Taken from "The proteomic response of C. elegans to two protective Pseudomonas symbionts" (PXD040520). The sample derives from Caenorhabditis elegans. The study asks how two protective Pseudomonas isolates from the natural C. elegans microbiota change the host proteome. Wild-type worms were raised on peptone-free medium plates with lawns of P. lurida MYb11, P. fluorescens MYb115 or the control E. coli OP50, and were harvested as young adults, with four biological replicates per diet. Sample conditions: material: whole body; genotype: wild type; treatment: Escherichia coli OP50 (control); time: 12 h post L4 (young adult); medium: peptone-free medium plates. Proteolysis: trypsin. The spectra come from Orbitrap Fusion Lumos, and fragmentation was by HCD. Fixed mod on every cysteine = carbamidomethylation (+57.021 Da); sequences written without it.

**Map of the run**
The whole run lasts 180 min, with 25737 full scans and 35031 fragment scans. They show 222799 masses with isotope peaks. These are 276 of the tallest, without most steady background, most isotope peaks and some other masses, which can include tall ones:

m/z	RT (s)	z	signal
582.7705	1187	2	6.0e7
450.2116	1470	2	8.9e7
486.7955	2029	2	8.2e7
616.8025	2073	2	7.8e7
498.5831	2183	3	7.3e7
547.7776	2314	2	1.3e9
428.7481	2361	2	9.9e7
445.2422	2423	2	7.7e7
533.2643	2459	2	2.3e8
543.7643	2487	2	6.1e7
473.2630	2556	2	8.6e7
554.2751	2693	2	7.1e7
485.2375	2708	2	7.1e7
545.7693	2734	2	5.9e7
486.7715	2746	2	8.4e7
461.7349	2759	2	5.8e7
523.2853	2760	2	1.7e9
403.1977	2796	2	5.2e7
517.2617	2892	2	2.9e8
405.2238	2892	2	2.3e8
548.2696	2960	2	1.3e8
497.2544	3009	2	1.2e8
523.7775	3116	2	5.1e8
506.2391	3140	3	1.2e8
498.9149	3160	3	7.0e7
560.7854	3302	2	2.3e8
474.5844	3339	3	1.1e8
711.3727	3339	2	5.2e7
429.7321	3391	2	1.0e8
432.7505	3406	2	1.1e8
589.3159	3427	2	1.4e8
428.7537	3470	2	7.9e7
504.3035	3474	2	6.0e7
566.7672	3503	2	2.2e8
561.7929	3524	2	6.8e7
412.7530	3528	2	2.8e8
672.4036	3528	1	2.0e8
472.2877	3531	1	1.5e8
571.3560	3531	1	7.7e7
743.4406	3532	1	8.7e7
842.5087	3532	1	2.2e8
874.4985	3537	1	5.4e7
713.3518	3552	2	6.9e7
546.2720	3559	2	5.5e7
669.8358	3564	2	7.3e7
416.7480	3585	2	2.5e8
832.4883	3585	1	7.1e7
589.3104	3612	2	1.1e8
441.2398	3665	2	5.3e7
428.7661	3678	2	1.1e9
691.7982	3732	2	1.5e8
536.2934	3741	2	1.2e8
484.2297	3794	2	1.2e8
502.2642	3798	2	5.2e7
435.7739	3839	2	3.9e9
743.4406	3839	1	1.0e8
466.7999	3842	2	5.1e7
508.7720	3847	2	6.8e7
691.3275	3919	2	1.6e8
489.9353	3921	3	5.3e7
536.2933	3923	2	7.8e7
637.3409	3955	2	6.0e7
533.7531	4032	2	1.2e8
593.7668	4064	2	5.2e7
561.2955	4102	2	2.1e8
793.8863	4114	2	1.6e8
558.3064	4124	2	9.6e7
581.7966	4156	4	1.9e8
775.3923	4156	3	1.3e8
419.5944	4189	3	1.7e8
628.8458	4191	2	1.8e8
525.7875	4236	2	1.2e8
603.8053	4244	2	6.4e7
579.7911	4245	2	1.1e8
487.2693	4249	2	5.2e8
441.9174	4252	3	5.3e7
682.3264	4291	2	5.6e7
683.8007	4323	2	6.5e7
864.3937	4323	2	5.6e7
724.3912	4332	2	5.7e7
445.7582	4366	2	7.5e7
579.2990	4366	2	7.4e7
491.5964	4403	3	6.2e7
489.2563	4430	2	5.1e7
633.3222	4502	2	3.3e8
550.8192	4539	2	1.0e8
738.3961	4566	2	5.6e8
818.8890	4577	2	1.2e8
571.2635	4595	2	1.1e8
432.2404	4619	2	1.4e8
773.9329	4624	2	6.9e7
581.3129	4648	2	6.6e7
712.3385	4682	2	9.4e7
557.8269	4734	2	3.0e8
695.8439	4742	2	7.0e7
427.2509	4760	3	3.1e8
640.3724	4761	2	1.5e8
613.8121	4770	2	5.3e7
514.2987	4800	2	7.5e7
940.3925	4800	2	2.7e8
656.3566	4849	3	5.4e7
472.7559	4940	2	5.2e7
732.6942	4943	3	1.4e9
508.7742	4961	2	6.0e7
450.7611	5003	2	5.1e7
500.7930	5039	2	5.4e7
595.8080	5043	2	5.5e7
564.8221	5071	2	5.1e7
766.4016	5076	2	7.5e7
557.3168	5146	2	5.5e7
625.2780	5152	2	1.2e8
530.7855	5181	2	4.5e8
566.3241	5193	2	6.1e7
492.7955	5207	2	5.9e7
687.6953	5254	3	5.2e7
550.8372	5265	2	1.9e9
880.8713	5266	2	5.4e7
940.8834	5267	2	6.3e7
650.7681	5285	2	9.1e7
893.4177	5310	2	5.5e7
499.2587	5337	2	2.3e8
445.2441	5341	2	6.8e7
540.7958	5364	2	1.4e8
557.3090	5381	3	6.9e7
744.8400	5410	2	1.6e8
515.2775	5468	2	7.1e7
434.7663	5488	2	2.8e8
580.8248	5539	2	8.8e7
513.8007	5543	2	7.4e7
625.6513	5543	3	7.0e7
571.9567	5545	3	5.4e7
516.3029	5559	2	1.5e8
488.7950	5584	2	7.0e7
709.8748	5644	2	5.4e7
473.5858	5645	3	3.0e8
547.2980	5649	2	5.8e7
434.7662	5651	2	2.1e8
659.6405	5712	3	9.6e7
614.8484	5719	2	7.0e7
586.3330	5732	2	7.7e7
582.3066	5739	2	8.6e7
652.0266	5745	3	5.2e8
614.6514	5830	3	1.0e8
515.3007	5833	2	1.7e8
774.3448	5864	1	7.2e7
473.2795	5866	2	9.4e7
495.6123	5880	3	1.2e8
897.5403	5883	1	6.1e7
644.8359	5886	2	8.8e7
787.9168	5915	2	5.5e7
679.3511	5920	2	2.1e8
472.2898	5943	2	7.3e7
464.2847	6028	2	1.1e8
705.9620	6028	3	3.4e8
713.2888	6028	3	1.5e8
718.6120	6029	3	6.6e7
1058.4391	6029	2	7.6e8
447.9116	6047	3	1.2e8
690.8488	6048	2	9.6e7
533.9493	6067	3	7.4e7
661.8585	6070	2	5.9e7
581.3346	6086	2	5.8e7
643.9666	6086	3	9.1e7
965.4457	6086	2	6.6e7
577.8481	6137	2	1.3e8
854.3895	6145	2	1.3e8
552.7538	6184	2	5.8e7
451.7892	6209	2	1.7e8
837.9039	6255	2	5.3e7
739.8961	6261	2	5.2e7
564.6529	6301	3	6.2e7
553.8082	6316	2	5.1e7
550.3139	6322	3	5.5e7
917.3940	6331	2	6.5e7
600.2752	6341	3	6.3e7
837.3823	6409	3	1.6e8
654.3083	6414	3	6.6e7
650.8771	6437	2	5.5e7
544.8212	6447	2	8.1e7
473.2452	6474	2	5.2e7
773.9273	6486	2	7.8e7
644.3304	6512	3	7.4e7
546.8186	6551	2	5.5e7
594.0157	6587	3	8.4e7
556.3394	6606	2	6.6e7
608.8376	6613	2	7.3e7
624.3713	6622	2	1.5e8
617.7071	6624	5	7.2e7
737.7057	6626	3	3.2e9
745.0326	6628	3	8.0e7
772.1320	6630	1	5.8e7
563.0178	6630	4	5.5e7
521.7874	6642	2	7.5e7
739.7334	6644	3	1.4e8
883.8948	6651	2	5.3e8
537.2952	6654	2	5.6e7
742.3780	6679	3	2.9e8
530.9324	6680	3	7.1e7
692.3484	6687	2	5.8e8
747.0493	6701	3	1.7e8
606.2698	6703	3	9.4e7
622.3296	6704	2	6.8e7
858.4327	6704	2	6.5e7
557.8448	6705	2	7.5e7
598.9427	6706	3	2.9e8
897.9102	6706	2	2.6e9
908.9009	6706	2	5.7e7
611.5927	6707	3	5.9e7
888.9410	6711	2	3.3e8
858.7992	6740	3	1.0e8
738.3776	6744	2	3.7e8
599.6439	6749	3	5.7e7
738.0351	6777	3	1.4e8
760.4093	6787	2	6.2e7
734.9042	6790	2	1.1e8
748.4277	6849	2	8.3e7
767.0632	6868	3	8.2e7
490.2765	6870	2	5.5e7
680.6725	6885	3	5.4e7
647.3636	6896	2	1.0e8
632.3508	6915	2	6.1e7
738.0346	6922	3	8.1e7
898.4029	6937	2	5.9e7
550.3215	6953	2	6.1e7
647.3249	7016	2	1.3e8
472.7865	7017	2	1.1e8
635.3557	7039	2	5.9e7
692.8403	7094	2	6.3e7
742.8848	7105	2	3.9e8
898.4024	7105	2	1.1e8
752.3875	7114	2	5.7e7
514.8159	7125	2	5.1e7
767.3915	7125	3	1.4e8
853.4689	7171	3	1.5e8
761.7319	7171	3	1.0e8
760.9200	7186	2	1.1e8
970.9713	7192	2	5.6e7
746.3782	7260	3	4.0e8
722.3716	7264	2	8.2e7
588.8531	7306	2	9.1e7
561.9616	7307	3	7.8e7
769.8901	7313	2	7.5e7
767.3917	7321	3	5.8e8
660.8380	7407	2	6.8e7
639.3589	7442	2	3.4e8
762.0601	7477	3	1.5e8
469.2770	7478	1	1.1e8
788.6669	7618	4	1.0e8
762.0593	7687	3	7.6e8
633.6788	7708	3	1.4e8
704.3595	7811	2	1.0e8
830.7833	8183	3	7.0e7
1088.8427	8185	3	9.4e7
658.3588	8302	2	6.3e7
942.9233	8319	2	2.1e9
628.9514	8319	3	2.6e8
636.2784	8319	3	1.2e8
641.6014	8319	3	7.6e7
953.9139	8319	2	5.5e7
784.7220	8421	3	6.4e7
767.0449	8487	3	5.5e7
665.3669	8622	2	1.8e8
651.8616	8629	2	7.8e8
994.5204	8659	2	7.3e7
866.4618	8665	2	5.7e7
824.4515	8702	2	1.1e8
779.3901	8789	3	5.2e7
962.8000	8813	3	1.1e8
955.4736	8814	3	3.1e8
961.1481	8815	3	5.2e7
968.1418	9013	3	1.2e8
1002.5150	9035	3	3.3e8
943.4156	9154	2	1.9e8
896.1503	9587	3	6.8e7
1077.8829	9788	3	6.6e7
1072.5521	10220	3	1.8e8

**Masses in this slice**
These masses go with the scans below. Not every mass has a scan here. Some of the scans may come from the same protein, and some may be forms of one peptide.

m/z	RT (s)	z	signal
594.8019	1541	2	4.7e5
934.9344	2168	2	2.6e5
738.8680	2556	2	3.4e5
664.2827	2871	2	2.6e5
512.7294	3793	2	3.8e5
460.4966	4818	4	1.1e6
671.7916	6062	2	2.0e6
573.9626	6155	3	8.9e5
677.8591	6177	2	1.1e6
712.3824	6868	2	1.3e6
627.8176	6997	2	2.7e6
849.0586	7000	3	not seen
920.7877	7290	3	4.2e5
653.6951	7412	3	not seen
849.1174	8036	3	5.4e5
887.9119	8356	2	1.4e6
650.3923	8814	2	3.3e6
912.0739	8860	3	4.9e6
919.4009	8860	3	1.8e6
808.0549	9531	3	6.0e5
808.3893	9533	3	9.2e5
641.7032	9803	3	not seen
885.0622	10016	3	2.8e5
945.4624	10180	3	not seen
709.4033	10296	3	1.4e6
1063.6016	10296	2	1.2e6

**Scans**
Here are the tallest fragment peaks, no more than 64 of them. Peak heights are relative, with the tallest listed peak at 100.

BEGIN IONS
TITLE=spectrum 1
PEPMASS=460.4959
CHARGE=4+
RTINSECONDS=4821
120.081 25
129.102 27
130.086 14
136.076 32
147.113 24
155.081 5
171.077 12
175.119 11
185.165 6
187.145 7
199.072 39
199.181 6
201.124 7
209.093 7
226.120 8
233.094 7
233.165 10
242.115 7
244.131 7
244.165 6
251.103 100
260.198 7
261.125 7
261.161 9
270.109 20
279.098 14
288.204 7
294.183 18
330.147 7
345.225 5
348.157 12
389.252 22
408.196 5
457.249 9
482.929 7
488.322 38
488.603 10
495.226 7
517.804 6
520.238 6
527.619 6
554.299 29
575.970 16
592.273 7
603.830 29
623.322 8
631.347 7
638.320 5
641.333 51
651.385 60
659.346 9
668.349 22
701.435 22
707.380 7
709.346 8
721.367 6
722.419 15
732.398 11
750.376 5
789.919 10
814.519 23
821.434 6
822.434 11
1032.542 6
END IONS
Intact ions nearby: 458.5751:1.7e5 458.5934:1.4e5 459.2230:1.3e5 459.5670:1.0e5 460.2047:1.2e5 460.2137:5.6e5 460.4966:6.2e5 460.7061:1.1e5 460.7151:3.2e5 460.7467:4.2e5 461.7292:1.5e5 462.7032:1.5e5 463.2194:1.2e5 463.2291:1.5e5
Ions assigned: y1 (147.11), y2 (260.20), y6 (701.44), y7 (814.52), y9^2 (517.80), y11^2 (603.83), y12^2 (668.35), y13^2 (732.40), y13^3 (488.60), y14^2 (789.92), y15^3 (575.97), b2 (261.16), y1-H2O (129.10), y1-NH3 (130.09), y12-H2O^2 (659.35), b4-NH3^2 (244.13), a2 (233.17), immonium F (120.08), immonium Y (136.08)
Peptide matches: {"LFDKEGN(deam)GYISRPTLK": "probable, 95%"}
Source protein: EF-hand domain-containing protein (pat-10, G5EF37)

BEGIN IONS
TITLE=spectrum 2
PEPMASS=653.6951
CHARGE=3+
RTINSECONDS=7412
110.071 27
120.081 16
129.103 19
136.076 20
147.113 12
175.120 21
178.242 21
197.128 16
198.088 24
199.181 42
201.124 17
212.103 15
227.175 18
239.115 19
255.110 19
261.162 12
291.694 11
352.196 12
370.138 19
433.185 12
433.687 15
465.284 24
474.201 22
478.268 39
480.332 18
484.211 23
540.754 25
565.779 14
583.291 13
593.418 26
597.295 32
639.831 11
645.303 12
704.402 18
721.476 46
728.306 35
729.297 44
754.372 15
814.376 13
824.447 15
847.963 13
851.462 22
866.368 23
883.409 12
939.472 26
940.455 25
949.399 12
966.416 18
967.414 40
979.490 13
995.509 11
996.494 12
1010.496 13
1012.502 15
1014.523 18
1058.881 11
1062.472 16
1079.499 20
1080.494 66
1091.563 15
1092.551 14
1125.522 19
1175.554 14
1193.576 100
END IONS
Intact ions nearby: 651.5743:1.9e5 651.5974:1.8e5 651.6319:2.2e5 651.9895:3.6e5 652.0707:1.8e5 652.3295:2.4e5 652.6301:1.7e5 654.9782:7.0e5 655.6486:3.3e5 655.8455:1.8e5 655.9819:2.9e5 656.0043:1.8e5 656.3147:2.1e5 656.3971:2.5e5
Ions assigned: y1 (147.11), y4 (478.27), y6 (754.37), y7 (883.41), y8 (940.46), y11 (1125.52), b4 (480.33), b5 (593.42), b6 (721.48), y1-H2O (129.10), b3-H2O^2 (175.12), immonium F (120.08)
Peptide matches: {"RPILIQIGGAGEFEPFSK": "confident, 99%"}
Source protein: Uncharacterized protein R05D3.9 (R05D3.9/R05D3.10, P34542)

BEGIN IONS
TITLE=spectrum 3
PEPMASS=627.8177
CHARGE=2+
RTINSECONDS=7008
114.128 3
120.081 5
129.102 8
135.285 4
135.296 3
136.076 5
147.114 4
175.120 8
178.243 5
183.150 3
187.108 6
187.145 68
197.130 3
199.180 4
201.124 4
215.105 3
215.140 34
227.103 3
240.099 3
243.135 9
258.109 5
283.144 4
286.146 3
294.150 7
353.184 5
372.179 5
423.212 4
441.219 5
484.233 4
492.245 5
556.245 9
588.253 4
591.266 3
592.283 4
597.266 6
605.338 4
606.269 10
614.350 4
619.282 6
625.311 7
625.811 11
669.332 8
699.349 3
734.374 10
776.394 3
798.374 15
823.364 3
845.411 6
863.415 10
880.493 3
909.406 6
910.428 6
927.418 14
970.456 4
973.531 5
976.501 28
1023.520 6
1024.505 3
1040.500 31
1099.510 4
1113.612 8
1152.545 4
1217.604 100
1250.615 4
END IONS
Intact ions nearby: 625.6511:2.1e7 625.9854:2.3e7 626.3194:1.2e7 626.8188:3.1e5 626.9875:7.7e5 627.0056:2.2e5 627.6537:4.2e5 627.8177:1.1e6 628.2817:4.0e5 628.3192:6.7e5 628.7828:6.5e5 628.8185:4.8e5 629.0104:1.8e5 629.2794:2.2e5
Ions assigned: y1 (147.11), y2 (294.15), y3 (441.22), y4 (556.25), y5 (669.33), y6 (798.37), y7 (927.42), y8 (1040.50), b2 (215.14), y1-H2O (129.10), y4-CH4SO (492.25), y6-CH4SO (734.37), y7-CH4SO (863.42), y7-H2O (909.41), y8-CH4SO (976.50), b2-H2O (197.13), a2 (187.15), int(LEE) (372.18), immonium F (120.08)
Peptide matches: {"TILEEIDFM(ox)K": "confident, 99%"}
Source protein: Intermediate filament protein ifa-2 (mua-6, O02365) (or a close relative)

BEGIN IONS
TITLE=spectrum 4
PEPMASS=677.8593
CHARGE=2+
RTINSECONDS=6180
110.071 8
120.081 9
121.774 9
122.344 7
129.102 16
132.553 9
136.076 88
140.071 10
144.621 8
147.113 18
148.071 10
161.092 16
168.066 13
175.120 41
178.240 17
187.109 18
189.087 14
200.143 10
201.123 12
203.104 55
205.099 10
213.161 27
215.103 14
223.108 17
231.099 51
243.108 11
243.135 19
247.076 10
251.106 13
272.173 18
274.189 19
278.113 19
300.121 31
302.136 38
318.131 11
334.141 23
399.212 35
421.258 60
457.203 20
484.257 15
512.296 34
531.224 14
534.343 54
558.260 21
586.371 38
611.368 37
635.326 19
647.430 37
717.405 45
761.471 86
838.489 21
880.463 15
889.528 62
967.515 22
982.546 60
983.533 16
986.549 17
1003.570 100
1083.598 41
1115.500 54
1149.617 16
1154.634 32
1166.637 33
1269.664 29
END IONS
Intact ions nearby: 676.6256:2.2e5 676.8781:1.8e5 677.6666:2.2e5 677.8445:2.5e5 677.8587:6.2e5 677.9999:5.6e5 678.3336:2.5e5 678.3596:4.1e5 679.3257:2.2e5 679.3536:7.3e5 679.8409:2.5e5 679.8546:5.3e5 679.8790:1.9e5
Ions assigned: y1 (175.12), y2 (274.19), y3 (421.26), y4 (534.34), y5 (647.43), y6 (761.47), y7 (889.53), y8 (1003.57), y9 (1166.64), b2 (189.09), y8-NH3 (986.55), y9-NH3 (1149.62), b3-H2O (334.14), a2 (161.09), immonium F (120.08), immonium Y (136.08)
Peptide matches: {"TSYNQNLLFVR": "confident, 99%"}
Source protein: EGF-like domain-containing protein (kola-5, Q9XUF9)
Probable co-eluting peptide: TESVDVMDATGSNIVLSHR [z=3] - b2 (231.10), b3 (318.13), y3 (399.21), y4 (512.30), y5 (611.37), y7 (838.49), y9 (982.55), y10 (1083.60), y11 (1154.63), y12 (1269.66)

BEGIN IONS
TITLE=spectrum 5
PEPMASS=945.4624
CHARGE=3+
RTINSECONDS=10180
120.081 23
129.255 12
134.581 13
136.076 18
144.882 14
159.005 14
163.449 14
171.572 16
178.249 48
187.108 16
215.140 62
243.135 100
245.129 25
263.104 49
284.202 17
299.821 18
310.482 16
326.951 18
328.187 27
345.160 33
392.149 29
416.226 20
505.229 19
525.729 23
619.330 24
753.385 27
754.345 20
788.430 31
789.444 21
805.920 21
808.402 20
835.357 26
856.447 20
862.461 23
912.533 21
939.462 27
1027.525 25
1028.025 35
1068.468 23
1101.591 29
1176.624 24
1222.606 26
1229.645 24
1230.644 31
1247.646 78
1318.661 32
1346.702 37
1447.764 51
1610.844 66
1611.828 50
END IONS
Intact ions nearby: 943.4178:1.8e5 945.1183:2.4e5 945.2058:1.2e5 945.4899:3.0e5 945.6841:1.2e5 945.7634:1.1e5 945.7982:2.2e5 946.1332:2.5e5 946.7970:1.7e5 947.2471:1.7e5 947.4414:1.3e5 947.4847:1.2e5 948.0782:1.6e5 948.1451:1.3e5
Ions assigned: y5 (619.33), y7 (862.46), y10 (1176.62), y11 (1247.65), y12 (1346.70), y13 (1447.76), y14 (1610.84), y14^2 (805.92), y18^2 (1027.53), b2 (243.14), b4 (505.23), y11-H2O (1229.65), a2 (215.14), precursor-H2O^3 (939.46), int(FD) (263.10), int(CAL) (345.16), immonium F (120.08), immonium Y (136.08), y18^2 isotope (1028.03), y11-H2O isotope (1230.64)
Peptide matches: {"LEFDEFCALVYTVANTVDKETLEK": "probable, 90%"}
Source protein: EF-hand domain-containing protein (pat-10, G5EF37)

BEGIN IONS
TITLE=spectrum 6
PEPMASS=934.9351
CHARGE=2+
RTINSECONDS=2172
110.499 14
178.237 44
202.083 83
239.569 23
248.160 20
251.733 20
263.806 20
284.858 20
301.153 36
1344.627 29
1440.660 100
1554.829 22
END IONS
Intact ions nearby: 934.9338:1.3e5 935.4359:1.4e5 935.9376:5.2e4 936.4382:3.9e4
Ions assigned: y2 (248.16), y13 (1440.66), b2 (202.08), b3 (301.15)
Peptide matches: {"SNVQPSTSQQQDSAYTK": "probable, 90%"}
Source protein: Guanyl-specific ribonuclease pgl-1 (pgl-1, Q9TZQ3)

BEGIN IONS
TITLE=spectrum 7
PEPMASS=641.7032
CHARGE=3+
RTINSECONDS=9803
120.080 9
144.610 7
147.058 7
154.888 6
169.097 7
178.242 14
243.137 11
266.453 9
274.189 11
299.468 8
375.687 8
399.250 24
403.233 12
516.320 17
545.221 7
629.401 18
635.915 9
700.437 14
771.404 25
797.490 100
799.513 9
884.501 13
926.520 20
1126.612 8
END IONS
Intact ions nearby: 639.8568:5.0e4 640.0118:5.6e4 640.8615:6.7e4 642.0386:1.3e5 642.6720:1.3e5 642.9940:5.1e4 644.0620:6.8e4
Ions assigned: y2 (274.19), y3 (403.23), y4 (516.32), y5 (629.40), y6 (700.44), y7 (797.49), y7^2 (399.25), y8 (926.52), b7 (771.40), b8 (884.50), b10 (1126.61), int(PA) (169.10), int(EL) (243.14), immonium F (120.08)
Peptide matches: {"FGPNELILLEPALLEVR": "confident, 99%"}
Source protein: Uncharacterized protein R05D3.9 (R05D3.9/R05D3.10, P34542)

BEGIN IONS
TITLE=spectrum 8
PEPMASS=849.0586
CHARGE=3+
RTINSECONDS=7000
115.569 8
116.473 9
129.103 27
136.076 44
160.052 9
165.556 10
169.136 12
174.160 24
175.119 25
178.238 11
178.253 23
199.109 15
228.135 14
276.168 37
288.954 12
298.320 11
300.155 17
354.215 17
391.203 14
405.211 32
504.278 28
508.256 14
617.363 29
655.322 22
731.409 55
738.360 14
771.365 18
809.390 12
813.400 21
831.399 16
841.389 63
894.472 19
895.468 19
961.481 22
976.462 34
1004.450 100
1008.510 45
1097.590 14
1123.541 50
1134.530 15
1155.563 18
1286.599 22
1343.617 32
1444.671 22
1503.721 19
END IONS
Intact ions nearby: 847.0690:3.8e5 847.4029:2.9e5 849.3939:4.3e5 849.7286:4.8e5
Ions assigned: y1 (175.12), y2 (276.17), y3 (405.21), y4 (504.28), y5 (617.36), y6 (731.41), y7 (894.47), y8 (1008.51), y9 (1123.54), y10 (1286.60), y11 (1343.62), y12 (1444.67), y13^2 (771.37), b3 (300.16), b5 (508.26), b6 (655.32), b8 (841.39), b9 (1004.45), int(PT) (199.11), int(NL) (228.14), immonium Y (136.08), y7 isotope (895.47)
Peptide matches: {"GLEAHFDAYPTGYDNYNLVETR": "confident, 99%"}
Source protein: EGF-like domain-containing protein (kola-5, Q9XUF9)

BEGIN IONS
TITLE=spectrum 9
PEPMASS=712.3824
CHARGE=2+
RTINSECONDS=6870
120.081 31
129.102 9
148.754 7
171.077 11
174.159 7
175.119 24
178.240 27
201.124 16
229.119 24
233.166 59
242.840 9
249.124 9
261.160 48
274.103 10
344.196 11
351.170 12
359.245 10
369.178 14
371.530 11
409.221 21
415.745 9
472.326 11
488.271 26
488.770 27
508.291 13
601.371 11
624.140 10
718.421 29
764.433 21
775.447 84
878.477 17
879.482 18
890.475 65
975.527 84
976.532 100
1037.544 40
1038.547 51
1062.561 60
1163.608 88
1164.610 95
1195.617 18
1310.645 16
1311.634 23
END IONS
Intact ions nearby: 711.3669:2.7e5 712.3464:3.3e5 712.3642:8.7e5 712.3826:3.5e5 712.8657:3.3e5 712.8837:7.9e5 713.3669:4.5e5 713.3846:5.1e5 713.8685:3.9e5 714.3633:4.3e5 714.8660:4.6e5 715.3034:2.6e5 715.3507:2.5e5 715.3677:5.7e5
Ions assigned: y1 (175.12), y3 (359.25), y4 (472.33), y5 (601.37), y6 (764.43), y7 (878.48), y8 (975.53), y8^2 (488.27), y9 (1062.56), y10 (1163.61), b2 (261.16), b3-H2O (344.20), a2 (233.17), immonium F (120.08), y8^2 isotope (488.77), y7 isotope (879.48), y8 isotope (976.53), y10 isotope (1164.61)
Peptide matches: {"LFTSPNYELLAR": "confident, 99%"}
Source protein: EGF-like domain-containing protein (kola-5, Q9XUF9)

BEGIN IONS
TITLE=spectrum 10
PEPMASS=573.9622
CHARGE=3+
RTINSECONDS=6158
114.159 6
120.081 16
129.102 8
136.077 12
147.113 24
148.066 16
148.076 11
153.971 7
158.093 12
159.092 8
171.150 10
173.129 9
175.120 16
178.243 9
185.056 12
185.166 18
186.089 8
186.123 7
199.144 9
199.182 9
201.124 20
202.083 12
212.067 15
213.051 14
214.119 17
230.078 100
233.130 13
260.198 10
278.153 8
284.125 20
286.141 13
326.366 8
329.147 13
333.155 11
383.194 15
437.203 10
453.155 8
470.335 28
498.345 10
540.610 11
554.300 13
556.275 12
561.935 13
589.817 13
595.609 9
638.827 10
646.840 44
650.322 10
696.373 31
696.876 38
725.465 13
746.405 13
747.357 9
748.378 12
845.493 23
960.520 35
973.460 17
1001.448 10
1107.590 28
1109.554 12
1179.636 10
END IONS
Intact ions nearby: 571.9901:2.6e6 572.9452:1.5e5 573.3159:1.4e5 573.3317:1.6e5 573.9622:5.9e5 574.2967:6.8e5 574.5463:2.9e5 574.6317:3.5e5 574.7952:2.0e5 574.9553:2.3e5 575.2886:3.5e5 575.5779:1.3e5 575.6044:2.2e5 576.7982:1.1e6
Ions assigned: y1 (147.11), y2 (260.20), y4 (470.34), y7 (845.49), y8 (960.52), y9 (1107.59), y9^2 (554.30), y10^2 (589.82), y11^2 (646.84), y12^2 (696.37), b2 (230.08), b3 (329.15), y1-H2O (129.10), b2-H2O (212.07), b2-NH3 (213.05), a2 (202.08), int(NA-CO) (158.09), int(VV-CO) (171.15), int(NA) (186.09), int(NV-CO) (186.12), int(VV) (199.14), int(NV) (214.12), int(NAF) (333.16), immonium F (120.08), y12^2 isotope (696.88)
Peptide matches: {"DNVVNAFDSCKPLLK": "confident, 99%"}
Source protein: Guanyl-specific ribonuclease pgl-1 (pgl-1, Q9TZQ3)

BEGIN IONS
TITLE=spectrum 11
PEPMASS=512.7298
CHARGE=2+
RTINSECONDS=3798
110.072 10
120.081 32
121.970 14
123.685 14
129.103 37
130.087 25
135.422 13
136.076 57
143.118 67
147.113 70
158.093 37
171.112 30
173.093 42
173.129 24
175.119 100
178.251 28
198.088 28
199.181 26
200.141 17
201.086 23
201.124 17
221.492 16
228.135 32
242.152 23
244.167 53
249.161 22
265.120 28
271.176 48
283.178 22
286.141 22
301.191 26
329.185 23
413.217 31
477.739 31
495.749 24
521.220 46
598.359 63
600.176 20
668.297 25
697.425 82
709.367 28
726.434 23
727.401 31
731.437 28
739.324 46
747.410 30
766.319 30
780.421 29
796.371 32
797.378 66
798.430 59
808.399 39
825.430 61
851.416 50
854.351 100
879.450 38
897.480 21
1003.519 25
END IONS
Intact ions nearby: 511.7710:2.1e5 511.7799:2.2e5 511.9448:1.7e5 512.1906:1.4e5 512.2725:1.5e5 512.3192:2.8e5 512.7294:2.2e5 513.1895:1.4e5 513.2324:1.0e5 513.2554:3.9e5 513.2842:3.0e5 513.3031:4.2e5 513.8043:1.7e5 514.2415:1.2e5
Ions assigned: y1 (175.12), y4 (521.22), y6 (739.32), y7 (854.35), b2 (171.11), b3 (286.14), y1-NH3 (158.09), a2 (143.12), immonium F (120.08)
Peptide matches: {"GIDAFCGER": "probable, 95%"}
Source protein: Multidrug resistance-associated protein 1 (mrp-4, G5EFP3)

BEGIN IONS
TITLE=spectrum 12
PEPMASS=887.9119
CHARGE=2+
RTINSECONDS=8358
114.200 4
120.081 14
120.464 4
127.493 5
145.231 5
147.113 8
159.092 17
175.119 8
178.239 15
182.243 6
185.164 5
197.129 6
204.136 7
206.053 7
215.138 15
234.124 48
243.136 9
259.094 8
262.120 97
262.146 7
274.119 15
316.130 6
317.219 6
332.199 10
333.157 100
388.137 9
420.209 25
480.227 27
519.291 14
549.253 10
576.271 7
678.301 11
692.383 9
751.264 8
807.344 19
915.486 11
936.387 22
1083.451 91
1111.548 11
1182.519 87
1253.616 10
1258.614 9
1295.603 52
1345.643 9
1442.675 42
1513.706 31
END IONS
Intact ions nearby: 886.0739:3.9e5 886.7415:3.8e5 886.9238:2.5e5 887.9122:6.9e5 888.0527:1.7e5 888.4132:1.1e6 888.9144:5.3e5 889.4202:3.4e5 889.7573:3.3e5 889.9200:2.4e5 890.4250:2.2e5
Ions assigned: y1 (147.11), y4 (420.21), y5 (549.25), y6 (678.30), y7 (807.34), y8 (936.39), y9 (1083.45), y10 (1182.52), y11 (1295.60), b2 (262.12), b3 (333.16), b4 (480.23), b6 (692.38), b12 (1442.68), b13 (1513.71), b3-NH3 (316.13), a2 (234.12), int(EE) (259.09), int(AFI) (332.20), int(EEE) (388.14), immonium F (120.08)
Peptide matches: {"NFAFIVFEEEESADK": "confident, 99%"}
Source protein: RRM domain-containing protein (sqd-1, Q4W5P0)

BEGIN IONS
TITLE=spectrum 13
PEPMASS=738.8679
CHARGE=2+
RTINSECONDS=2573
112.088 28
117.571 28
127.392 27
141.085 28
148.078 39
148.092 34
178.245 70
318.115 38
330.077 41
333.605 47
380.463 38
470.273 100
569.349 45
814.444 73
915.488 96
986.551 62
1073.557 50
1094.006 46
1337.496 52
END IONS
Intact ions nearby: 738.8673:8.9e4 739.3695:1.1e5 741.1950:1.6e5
Ions assigned: y4 (470.27), y5 (569.35), y8 (814.44), y9 (915.49), y11 (1073.56), immonium R-NH3 (112.09)
Peptide matches: {"SAASSSATSSAVPTPR": "probable, 90%"}
Source protein: Protein hsr-9 (hsr-9, Q7JKP6)

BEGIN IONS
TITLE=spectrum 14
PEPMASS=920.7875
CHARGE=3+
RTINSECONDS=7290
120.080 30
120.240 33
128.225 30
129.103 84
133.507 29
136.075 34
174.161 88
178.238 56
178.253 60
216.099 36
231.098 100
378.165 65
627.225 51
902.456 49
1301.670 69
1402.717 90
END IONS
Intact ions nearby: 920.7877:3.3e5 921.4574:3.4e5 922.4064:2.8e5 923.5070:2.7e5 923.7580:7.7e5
Ions assigned: y12 (1301.67), y13 (1402.72), b2 (231.10), b3 (378.17), int(TN) (216.10), immonium F (120.08), immonium Y (136.08)
Peptide matches: {"TEFYLGNFDSALTASTNEQVKPATR": "possible, 60%"}
Source protein: Endoplasmic reticulum lectin 1 (CELE_Y105E8A.2, Q9NF22), if the peptide is right

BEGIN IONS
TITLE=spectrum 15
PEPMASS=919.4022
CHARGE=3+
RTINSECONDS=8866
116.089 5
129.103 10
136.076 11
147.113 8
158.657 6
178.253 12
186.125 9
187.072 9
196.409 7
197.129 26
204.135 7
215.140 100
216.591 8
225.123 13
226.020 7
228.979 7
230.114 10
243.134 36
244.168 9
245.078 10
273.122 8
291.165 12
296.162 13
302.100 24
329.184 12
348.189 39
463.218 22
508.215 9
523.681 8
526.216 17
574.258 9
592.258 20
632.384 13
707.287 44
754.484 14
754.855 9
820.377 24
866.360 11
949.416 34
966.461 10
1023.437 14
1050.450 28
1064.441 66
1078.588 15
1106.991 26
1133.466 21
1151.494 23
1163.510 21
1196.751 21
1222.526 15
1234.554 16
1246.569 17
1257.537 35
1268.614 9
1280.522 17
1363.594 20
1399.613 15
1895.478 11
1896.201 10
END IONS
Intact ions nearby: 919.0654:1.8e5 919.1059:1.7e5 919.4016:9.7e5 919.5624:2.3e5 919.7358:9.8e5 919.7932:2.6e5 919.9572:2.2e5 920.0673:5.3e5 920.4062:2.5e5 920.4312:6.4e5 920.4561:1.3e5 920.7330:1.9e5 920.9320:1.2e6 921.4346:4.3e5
Ions assigned: y1 (147.11), y2 (204.14), y3 (291.17), y4 (348.19), y5 (463.22), y6 (592.26), y7 (707.29), y8 (820.38), y9 (949.42), y10 (1064.44), y11 (1163.51), y12 (1234.55), y13 (1363.59), y19^2 (1050.45), y20^2 (1106.99), y23^2 (1257.54), b2 (243.13), b9 (1023.44), b10 (1151.49), y1-H2O (129.10), y2-H2O (186.13), b2-H2O (225.12), b3-H2O (296.16), b5-H2O (526.22), b10-H2O (1133.47), b11-H2O (1246.57), a2 (215.14), int(AD) (187.07), int(DE) (245.08), int(ADD) (302.10)
Peptide matches: {"EIADDLTDQQLEEAVDEIDEDGSGK, carrying a sodium ion in place of a proton (+21.982 Da) at an undetermined site": "probable, 90%"}
Source protein: EF-hand domain-containing protein (pat-10, G5EF37)

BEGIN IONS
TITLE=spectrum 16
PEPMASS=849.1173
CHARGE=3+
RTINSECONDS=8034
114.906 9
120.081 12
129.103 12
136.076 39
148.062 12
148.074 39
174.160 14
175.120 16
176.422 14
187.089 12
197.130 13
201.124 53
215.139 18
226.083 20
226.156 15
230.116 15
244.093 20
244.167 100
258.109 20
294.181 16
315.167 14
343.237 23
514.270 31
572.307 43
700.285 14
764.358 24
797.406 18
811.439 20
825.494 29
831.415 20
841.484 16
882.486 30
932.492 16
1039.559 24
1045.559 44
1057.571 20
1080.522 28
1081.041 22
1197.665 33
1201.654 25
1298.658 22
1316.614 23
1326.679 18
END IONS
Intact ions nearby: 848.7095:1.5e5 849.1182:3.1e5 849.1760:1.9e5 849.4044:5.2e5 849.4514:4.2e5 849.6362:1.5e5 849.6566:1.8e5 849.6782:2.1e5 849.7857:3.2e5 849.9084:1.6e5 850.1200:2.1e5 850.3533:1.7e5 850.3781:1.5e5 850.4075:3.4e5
Ions assigned: y2 (244.17), y3 (343.24), y10 (1057.57), b2 (226.16), b8 (882.49), b9 (1045.56), y1-H2O (129.10), b9-H2O^2 (514.27), int(SLN) (315.17), immonium Y (136.08)
Peptide matches: {"KPLEVSDLYSLNEADTSNLLVPK": "probable, 90%"}
Source protein: Multidrug resistance-associated protein 1 (mrp-4, G5EFP3)

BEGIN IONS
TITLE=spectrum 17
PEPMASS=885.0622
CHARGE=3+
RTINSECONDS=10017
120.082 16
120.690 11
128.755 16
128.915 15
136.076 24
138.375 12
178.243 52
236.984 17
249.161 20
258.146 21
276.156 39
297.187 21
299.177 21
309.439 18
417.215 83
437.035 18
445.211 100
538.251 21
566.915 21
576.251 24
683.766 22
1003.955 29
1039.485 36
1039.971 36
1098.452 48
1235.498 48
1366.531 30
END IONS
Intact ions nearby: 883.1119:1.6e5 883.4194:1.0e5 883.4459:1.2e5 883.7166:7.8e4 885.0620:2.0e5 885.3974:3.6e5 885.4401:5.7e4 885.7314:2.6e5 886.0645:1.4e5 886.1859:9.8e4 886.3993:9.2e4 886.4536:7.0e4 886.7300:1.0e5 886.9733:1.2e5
Ions assigned: y2 (276.16), y4 (538.25), y9 (1098.45), y10 (1235.50), y11 (1366.53), y11^2 (683.77), y17^2 (1003.96), y18^2 (1039.49), b4 (445.21), b5 (576.25), y2-H2O (258.15), a4 (417.22), immonium F (120.08), immonium Y (136.08)
Peptide matches: {"(pyro)-QGYIMATQIGQIMHGMEQDFDEK": "probable, 90%"}
Source protein: EF-hand domain-containing protein (pat-10, G5EF37)

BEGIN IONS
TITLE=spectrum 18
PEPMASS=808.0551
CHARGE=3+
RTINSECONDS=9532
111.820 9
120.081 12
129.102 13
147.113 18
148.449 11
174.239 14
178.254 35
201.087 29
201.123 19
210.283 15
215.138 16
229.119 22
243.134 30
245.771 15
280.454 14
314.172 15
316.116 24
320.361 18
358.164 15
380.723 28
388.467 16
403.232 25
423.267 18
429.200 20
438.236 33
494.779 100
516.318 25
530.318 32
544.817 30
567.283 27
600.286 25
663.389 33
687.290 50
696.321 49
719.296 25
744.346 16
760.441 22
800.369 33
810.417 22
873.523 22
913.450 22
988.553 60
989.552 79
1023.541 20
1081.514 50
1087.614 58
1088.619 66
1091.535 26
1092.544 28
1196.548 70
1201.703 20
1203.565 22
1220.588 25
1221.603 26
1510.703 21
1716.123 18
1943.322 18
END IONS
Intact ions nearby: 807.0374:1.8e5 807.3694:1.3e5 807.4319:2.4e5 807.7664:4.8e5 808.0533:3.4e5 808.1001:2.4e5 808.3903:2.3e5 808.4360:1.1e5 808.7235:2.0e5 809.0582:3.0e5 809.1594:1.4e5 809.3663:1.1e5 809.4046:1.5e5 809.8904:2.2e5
Ions assigned: y1 (147.11), y3 (438.24), y4 (567.28), y5 (696.32), y9 (1081.51), y10 (1196.55), b2 (201.09), b3 (316.12), b4 (429.20), b6 (687.29), b7 (800.37), b8 (913.45), y1-H2O (129.10), int(LAE) (314.17), int(EDI) (358.16)
Peptide matches: {"AEDIEEILAEIDGSQIEEYQK": "confident, 99%"}
Source protein: EF-hand domain-containing protein (pat-10, G5EF37)

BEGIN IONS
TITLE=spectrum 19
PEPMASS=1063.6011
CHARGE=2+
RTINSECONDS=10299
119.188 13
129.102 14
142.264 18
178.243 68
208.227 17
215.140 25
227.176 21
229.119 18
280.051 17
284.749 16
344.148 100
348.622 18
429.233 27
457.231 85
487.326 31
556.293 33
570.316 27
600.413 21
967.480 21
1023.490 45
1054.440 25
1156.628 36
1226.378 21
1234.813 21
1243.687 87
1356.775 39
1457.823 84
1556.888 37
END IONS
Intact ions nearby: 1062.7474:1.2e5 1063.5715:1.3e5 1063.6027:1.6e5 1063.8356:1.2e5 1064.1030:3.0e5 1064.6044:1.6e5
Ions assigned: y4 (487.33), y5 (600.41), y11 (1243.69), y12 (1356.78), y13 (1457.82), y14 (1556.89), b2 (229.12), b3 (344.15), b4 (457.23), b5 (570.32), y1-H2O (129.10), a4 (429.23), int(TL) (215.14), int(LL) (227.18)
Peptide matches: {"IDDLLVTLSNLEAEINLLK": "confident, 99%"}
Source protein: Intermediate filament protein ifa-2 (mua-6, O02365)

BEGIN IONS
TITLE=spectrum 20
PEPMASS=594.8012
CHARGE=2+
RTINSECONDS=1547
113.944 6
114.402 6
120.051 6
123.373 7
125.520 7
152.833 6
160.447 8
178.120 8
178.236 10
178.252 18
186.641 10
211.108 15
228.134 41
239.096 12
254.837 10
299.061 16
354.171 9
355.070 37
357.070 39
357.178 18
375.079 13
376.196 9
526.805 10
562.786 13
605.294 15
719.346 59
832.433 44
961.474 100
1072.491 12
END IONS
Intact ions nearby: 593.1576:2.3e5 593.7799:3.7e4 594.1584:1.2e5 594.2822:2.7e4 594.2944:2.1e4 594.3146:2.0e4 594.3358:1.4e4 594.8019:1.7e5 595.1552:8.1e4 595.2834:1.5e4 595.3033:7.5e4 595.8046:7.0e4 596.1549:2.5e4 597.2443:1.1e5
Ions assigned: y3 (376.20), y5 (605.29), y6 (719.35), y7 (832.43), y8 (961.47), b2 (228.13), b3 (357.18), y9-NH3 (1072.49), b2-NH3 (211.11)
Peptide matches: {"VQEINTQSNR": "confident, 99%"}
Source protein: Intermediate filament protein ifa-2 (mua-6, O02365)

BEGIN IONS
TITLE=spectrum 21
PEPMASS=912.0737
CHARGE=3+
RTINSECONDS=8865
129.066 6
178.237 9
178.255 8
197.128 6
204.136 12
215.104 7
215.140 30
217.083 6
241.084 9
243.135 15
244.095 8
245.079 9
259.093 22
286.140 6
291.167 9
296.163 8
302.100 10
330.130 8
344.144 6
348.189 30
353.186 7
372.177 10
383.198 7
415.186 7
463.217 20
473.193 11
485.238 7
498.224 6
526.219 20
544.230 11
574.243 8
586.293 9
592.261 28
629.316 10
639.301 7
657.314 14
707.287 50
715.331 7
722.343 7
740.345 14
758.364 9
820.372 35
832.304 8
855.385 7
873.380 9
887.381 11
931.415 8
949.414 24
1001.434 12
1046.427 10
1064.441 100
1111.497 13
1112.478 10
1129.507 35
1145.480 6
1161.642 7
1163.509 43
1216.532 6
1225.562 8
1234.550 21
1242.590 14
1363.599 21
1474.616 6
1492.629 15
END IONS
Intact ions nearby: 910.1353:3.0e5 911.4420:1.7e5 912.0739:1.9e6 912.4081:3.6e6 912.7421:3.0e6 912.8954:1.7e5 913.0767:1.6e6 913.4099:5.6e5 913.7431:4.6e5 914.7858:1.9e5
Compared with scan 15, this peptide measures about 21.99 Da lighter. Shared peaks include that scan's y6, y7, y8, y9, y10, y11, y12 and y13. Shifted by that mass: that scan's b10 to 1129.51.
Ions assigned: y2 (204.14), y3 (291.17), y4 (348.19), y5 (463.22), y6 (592.26), y7 (707.29), y8 (820.37), y9 (949.41), y10 (1064.44), y11 (1163.51), y12 (1234.55), y13 (1363.60), y14 (1492.63), y17^2 (931.42), b2 (243.14), b5 (544.23), b6 (657.31), b7 (758.36), b8 (873.38), b10 (1129.51), b11 (1242.59), y6-H2O (574.24), y10-H2O (1046.43), y12-H2O (1216.53), y14-H2O (1474.62), b3-H2O (296.16), b5-H2O (526.22), b6-H2O (639.30), b7-H2O (740.35), b8-H2O (855.39), b10-H2O (1111.50), b10-NH3 (1112.48), b11-NH3 (1225.56), a2 (215.14), a6 (629.32), int(VD) (215.10), int(TD) (217.08), int(EE-H2O) (241.08), int(DQ) (244.10), int(DE) (245.08), int(EE) (259.09), int(AVD) (286.14), int(ADD) (302.10), int(EEA) (330.13), int(DDL) (344.14), int(LEE) (372.18), int(IADD) (415.19), int(DEID) (473.19), int(DQQL) (485.24)
Peptide matches: {"EIADDLTDQQLEEAVDEIDEDGSGK": "confident, 99%"}
Source protein: EF-hand domain-containing protein (pat-10, G5EF37)

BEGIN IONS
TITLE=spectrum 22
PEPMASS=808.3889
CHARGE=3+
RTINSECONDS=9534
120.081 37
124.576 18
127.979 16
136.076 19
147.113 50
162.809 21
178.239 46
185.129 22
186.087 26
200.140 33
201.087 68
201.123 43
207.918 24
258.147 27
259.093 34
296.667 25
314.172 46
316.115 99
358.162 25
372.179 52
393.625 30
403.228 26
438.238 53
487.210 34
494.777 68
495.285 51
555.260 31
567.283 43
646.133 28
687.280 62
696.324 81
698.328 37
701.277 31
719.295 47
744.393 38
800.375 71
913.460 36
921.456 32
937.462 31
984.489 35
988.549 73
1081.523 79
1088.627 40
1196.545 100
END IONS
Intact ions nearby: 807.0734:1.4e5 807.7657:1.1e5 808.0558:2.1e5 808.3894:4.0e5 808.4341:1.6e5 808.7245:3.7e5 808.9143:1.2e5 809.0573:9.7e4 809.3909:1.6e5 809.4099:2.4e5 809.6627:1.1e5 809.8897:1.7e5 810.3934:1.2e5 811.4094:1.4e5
Ions assigned: y1 (147.11), y3 (438.24), y4 (567.28), y5 (696.32), y7 (937.46), y9 (1081.52), y10 (1196.55), b2 (201.09), b3 (316.12), b6 (687.28), b7 (800.38), b8 (913.46), b9 (984.49), y2-NH3 (258.15), int(LA) (185.13), int(EE) (259.09), int(LAE) (314.17), int(EDI) (358.16), int(IEE) (372.18), immonium Y (136.08)
Peptide matches: {"AEDIEEILAEIDGSQIEEYQK with an M+1 precursor": "confident, 99%"}
Source protein: EF-hand domain-containing protein (pat-10, G5EF37)

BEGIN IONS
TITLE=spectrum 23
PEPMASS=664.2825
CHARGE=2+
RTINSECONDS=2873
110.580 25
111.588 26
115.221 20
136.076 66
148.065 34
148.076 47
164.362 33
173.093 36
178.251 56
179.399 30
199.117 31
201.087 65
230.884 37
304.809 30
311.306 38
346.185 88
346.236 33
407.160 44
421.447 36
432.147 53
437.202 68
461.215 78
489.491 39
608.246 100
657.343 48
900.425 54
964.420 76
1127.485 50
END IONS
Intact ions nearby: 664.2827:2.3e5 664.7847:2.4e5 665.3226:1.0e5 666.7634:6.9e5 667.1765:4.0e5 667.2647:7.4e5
Ions assigned: y3 (346.19), y4 (461.22), y5 (608.25), y8 (964.42), y9 (1127.49), b2 (201.09), y8-CH4SO (900.43), a2 (173.09), int(YDQ) (407.16), immonium Y (136.08)
Peptide matches: {"AEYDQIM(ox)N(deam)GNR": "confident, 98%"}
Source protein: Intermediate filament protein ifa-2 (mua-6, O02365)

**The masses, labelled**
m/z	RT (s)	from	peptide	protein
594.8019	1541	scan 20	VQEINTQSNR	mua-6
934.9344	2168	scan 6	SNVQPSTSQQQDSAYTK	pgl-1
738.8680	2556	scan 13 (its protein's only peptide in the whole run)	SAASSSATSSAVPTPR	hsr-9 (rests on one peptide)
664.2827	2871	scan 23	AEYDQIM(ox)N(deam)GNR	mua-6
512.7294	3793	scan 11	GIDAFCGER	mrp-4
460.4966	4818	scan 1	LFDKEGN(deam)GYISRPTLK	pat-10
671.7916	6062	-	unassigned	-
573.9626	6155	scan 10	DNVVNAFDSCKPLLK	pgl-1
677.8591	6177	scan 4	TSYNQNLLFVR	kola-5
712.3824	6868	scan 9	LFTSPNYELLAR	kola-5
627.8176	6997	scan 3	TILEEIDFM(ox)K	mua-6 (or a close relative)
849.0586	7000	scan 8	GLEAHFDAYPTGYDNYNLVETR	kola-5
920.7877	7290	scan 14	TEFYLGNFDSALTASTNEQVKPATR (uncertain)	Endoplasmic reticulum lectin 1 (Q9NF22), if the peptide is right
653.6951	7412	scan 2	RPILIQIGGAGEFEPFSK	R05D3.9/R05D3.10
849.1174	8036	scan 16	KPLEVSDLYSLNEADTSNLLVPK	mrp-4
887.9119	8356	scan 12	NFAFIVFEEEESADK	sqd-1
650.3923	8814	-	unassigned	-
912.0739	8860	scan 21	EIADDLTDQQLEEAVDEIDEDGSGK	pat-10
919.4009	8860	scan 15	EIADDLTDQQLEEAVDEIDEDGSGK, carrying a sodium ion in place of a proton (+21.982 Da) at an undetermined site	pat-10
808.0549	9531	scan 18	AEDIEEILAEIDGSQIEEYQK	pat-10
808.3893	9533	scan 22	AEDIEEILAEIDGSQIEEYQK with an M+1 precursor	pat-10
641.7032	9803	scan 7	FGPNELILLEPALLEVR	R05D3.9/R05D3.10
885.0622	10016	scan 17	(pyro)-QGYIMATQIGQIMHGMEQDFDEK	pat-10
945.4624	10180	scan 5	LEFDEFCALVYTVANTVDKETLEK	pat-10
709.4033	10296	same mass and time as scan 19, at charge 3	IDDLLVTLSNLEAEINLLK	mua-6
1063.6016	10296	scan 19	IDDLLVTLSNLEAEINLLK	mua-6

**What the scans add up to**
- Scans 1, 5, 15, 17, 18, 21 and 22: 5 peptides of EF-hand domain-containing protein (pat-10, G5EF37). These scans cover residues 2-22, 32-54, 71-94, 102-117 and 122-146 of its 161 residues.
- Scans 2 and 7: 2 peptides of Uncharacterized protein R05D3.9 (R05D3.9/R05D3.10, P34542). These scans cover residues 225-241 and 480-497 of its 646 residues.
- Scans 3, 19, 20 and 23: 4 peptides of Intermediate filament protein ifa-2 (mua-6, O02365). These scans cover residues 174-192, 239-248, 287-297 and 308-317 of its 581 residues. 1 of the peptides could also come from a close relative.
- Scans 4, 8 and 9: 3 peptides of EGF-like domain-containing protein (kola-5, Q9XUF9). These scans cover residues 107-128, 792-802 and 1191-1202 of its 1566 residues.
- Scans 6 and 10: 2 peptides of Guanyl-specific ribonuclease pgl-1 (pgl-1, Q9TZQ3). These scans cover residues 191-205 and 459-475 of its 730 residues.
- Scans 11 and 16: 2 peptides of Multidrug resistance-associated protein 1 (mrp-4, G5EFP3). These scans cover residues 11-19 and 243-265 of its 1573 residues.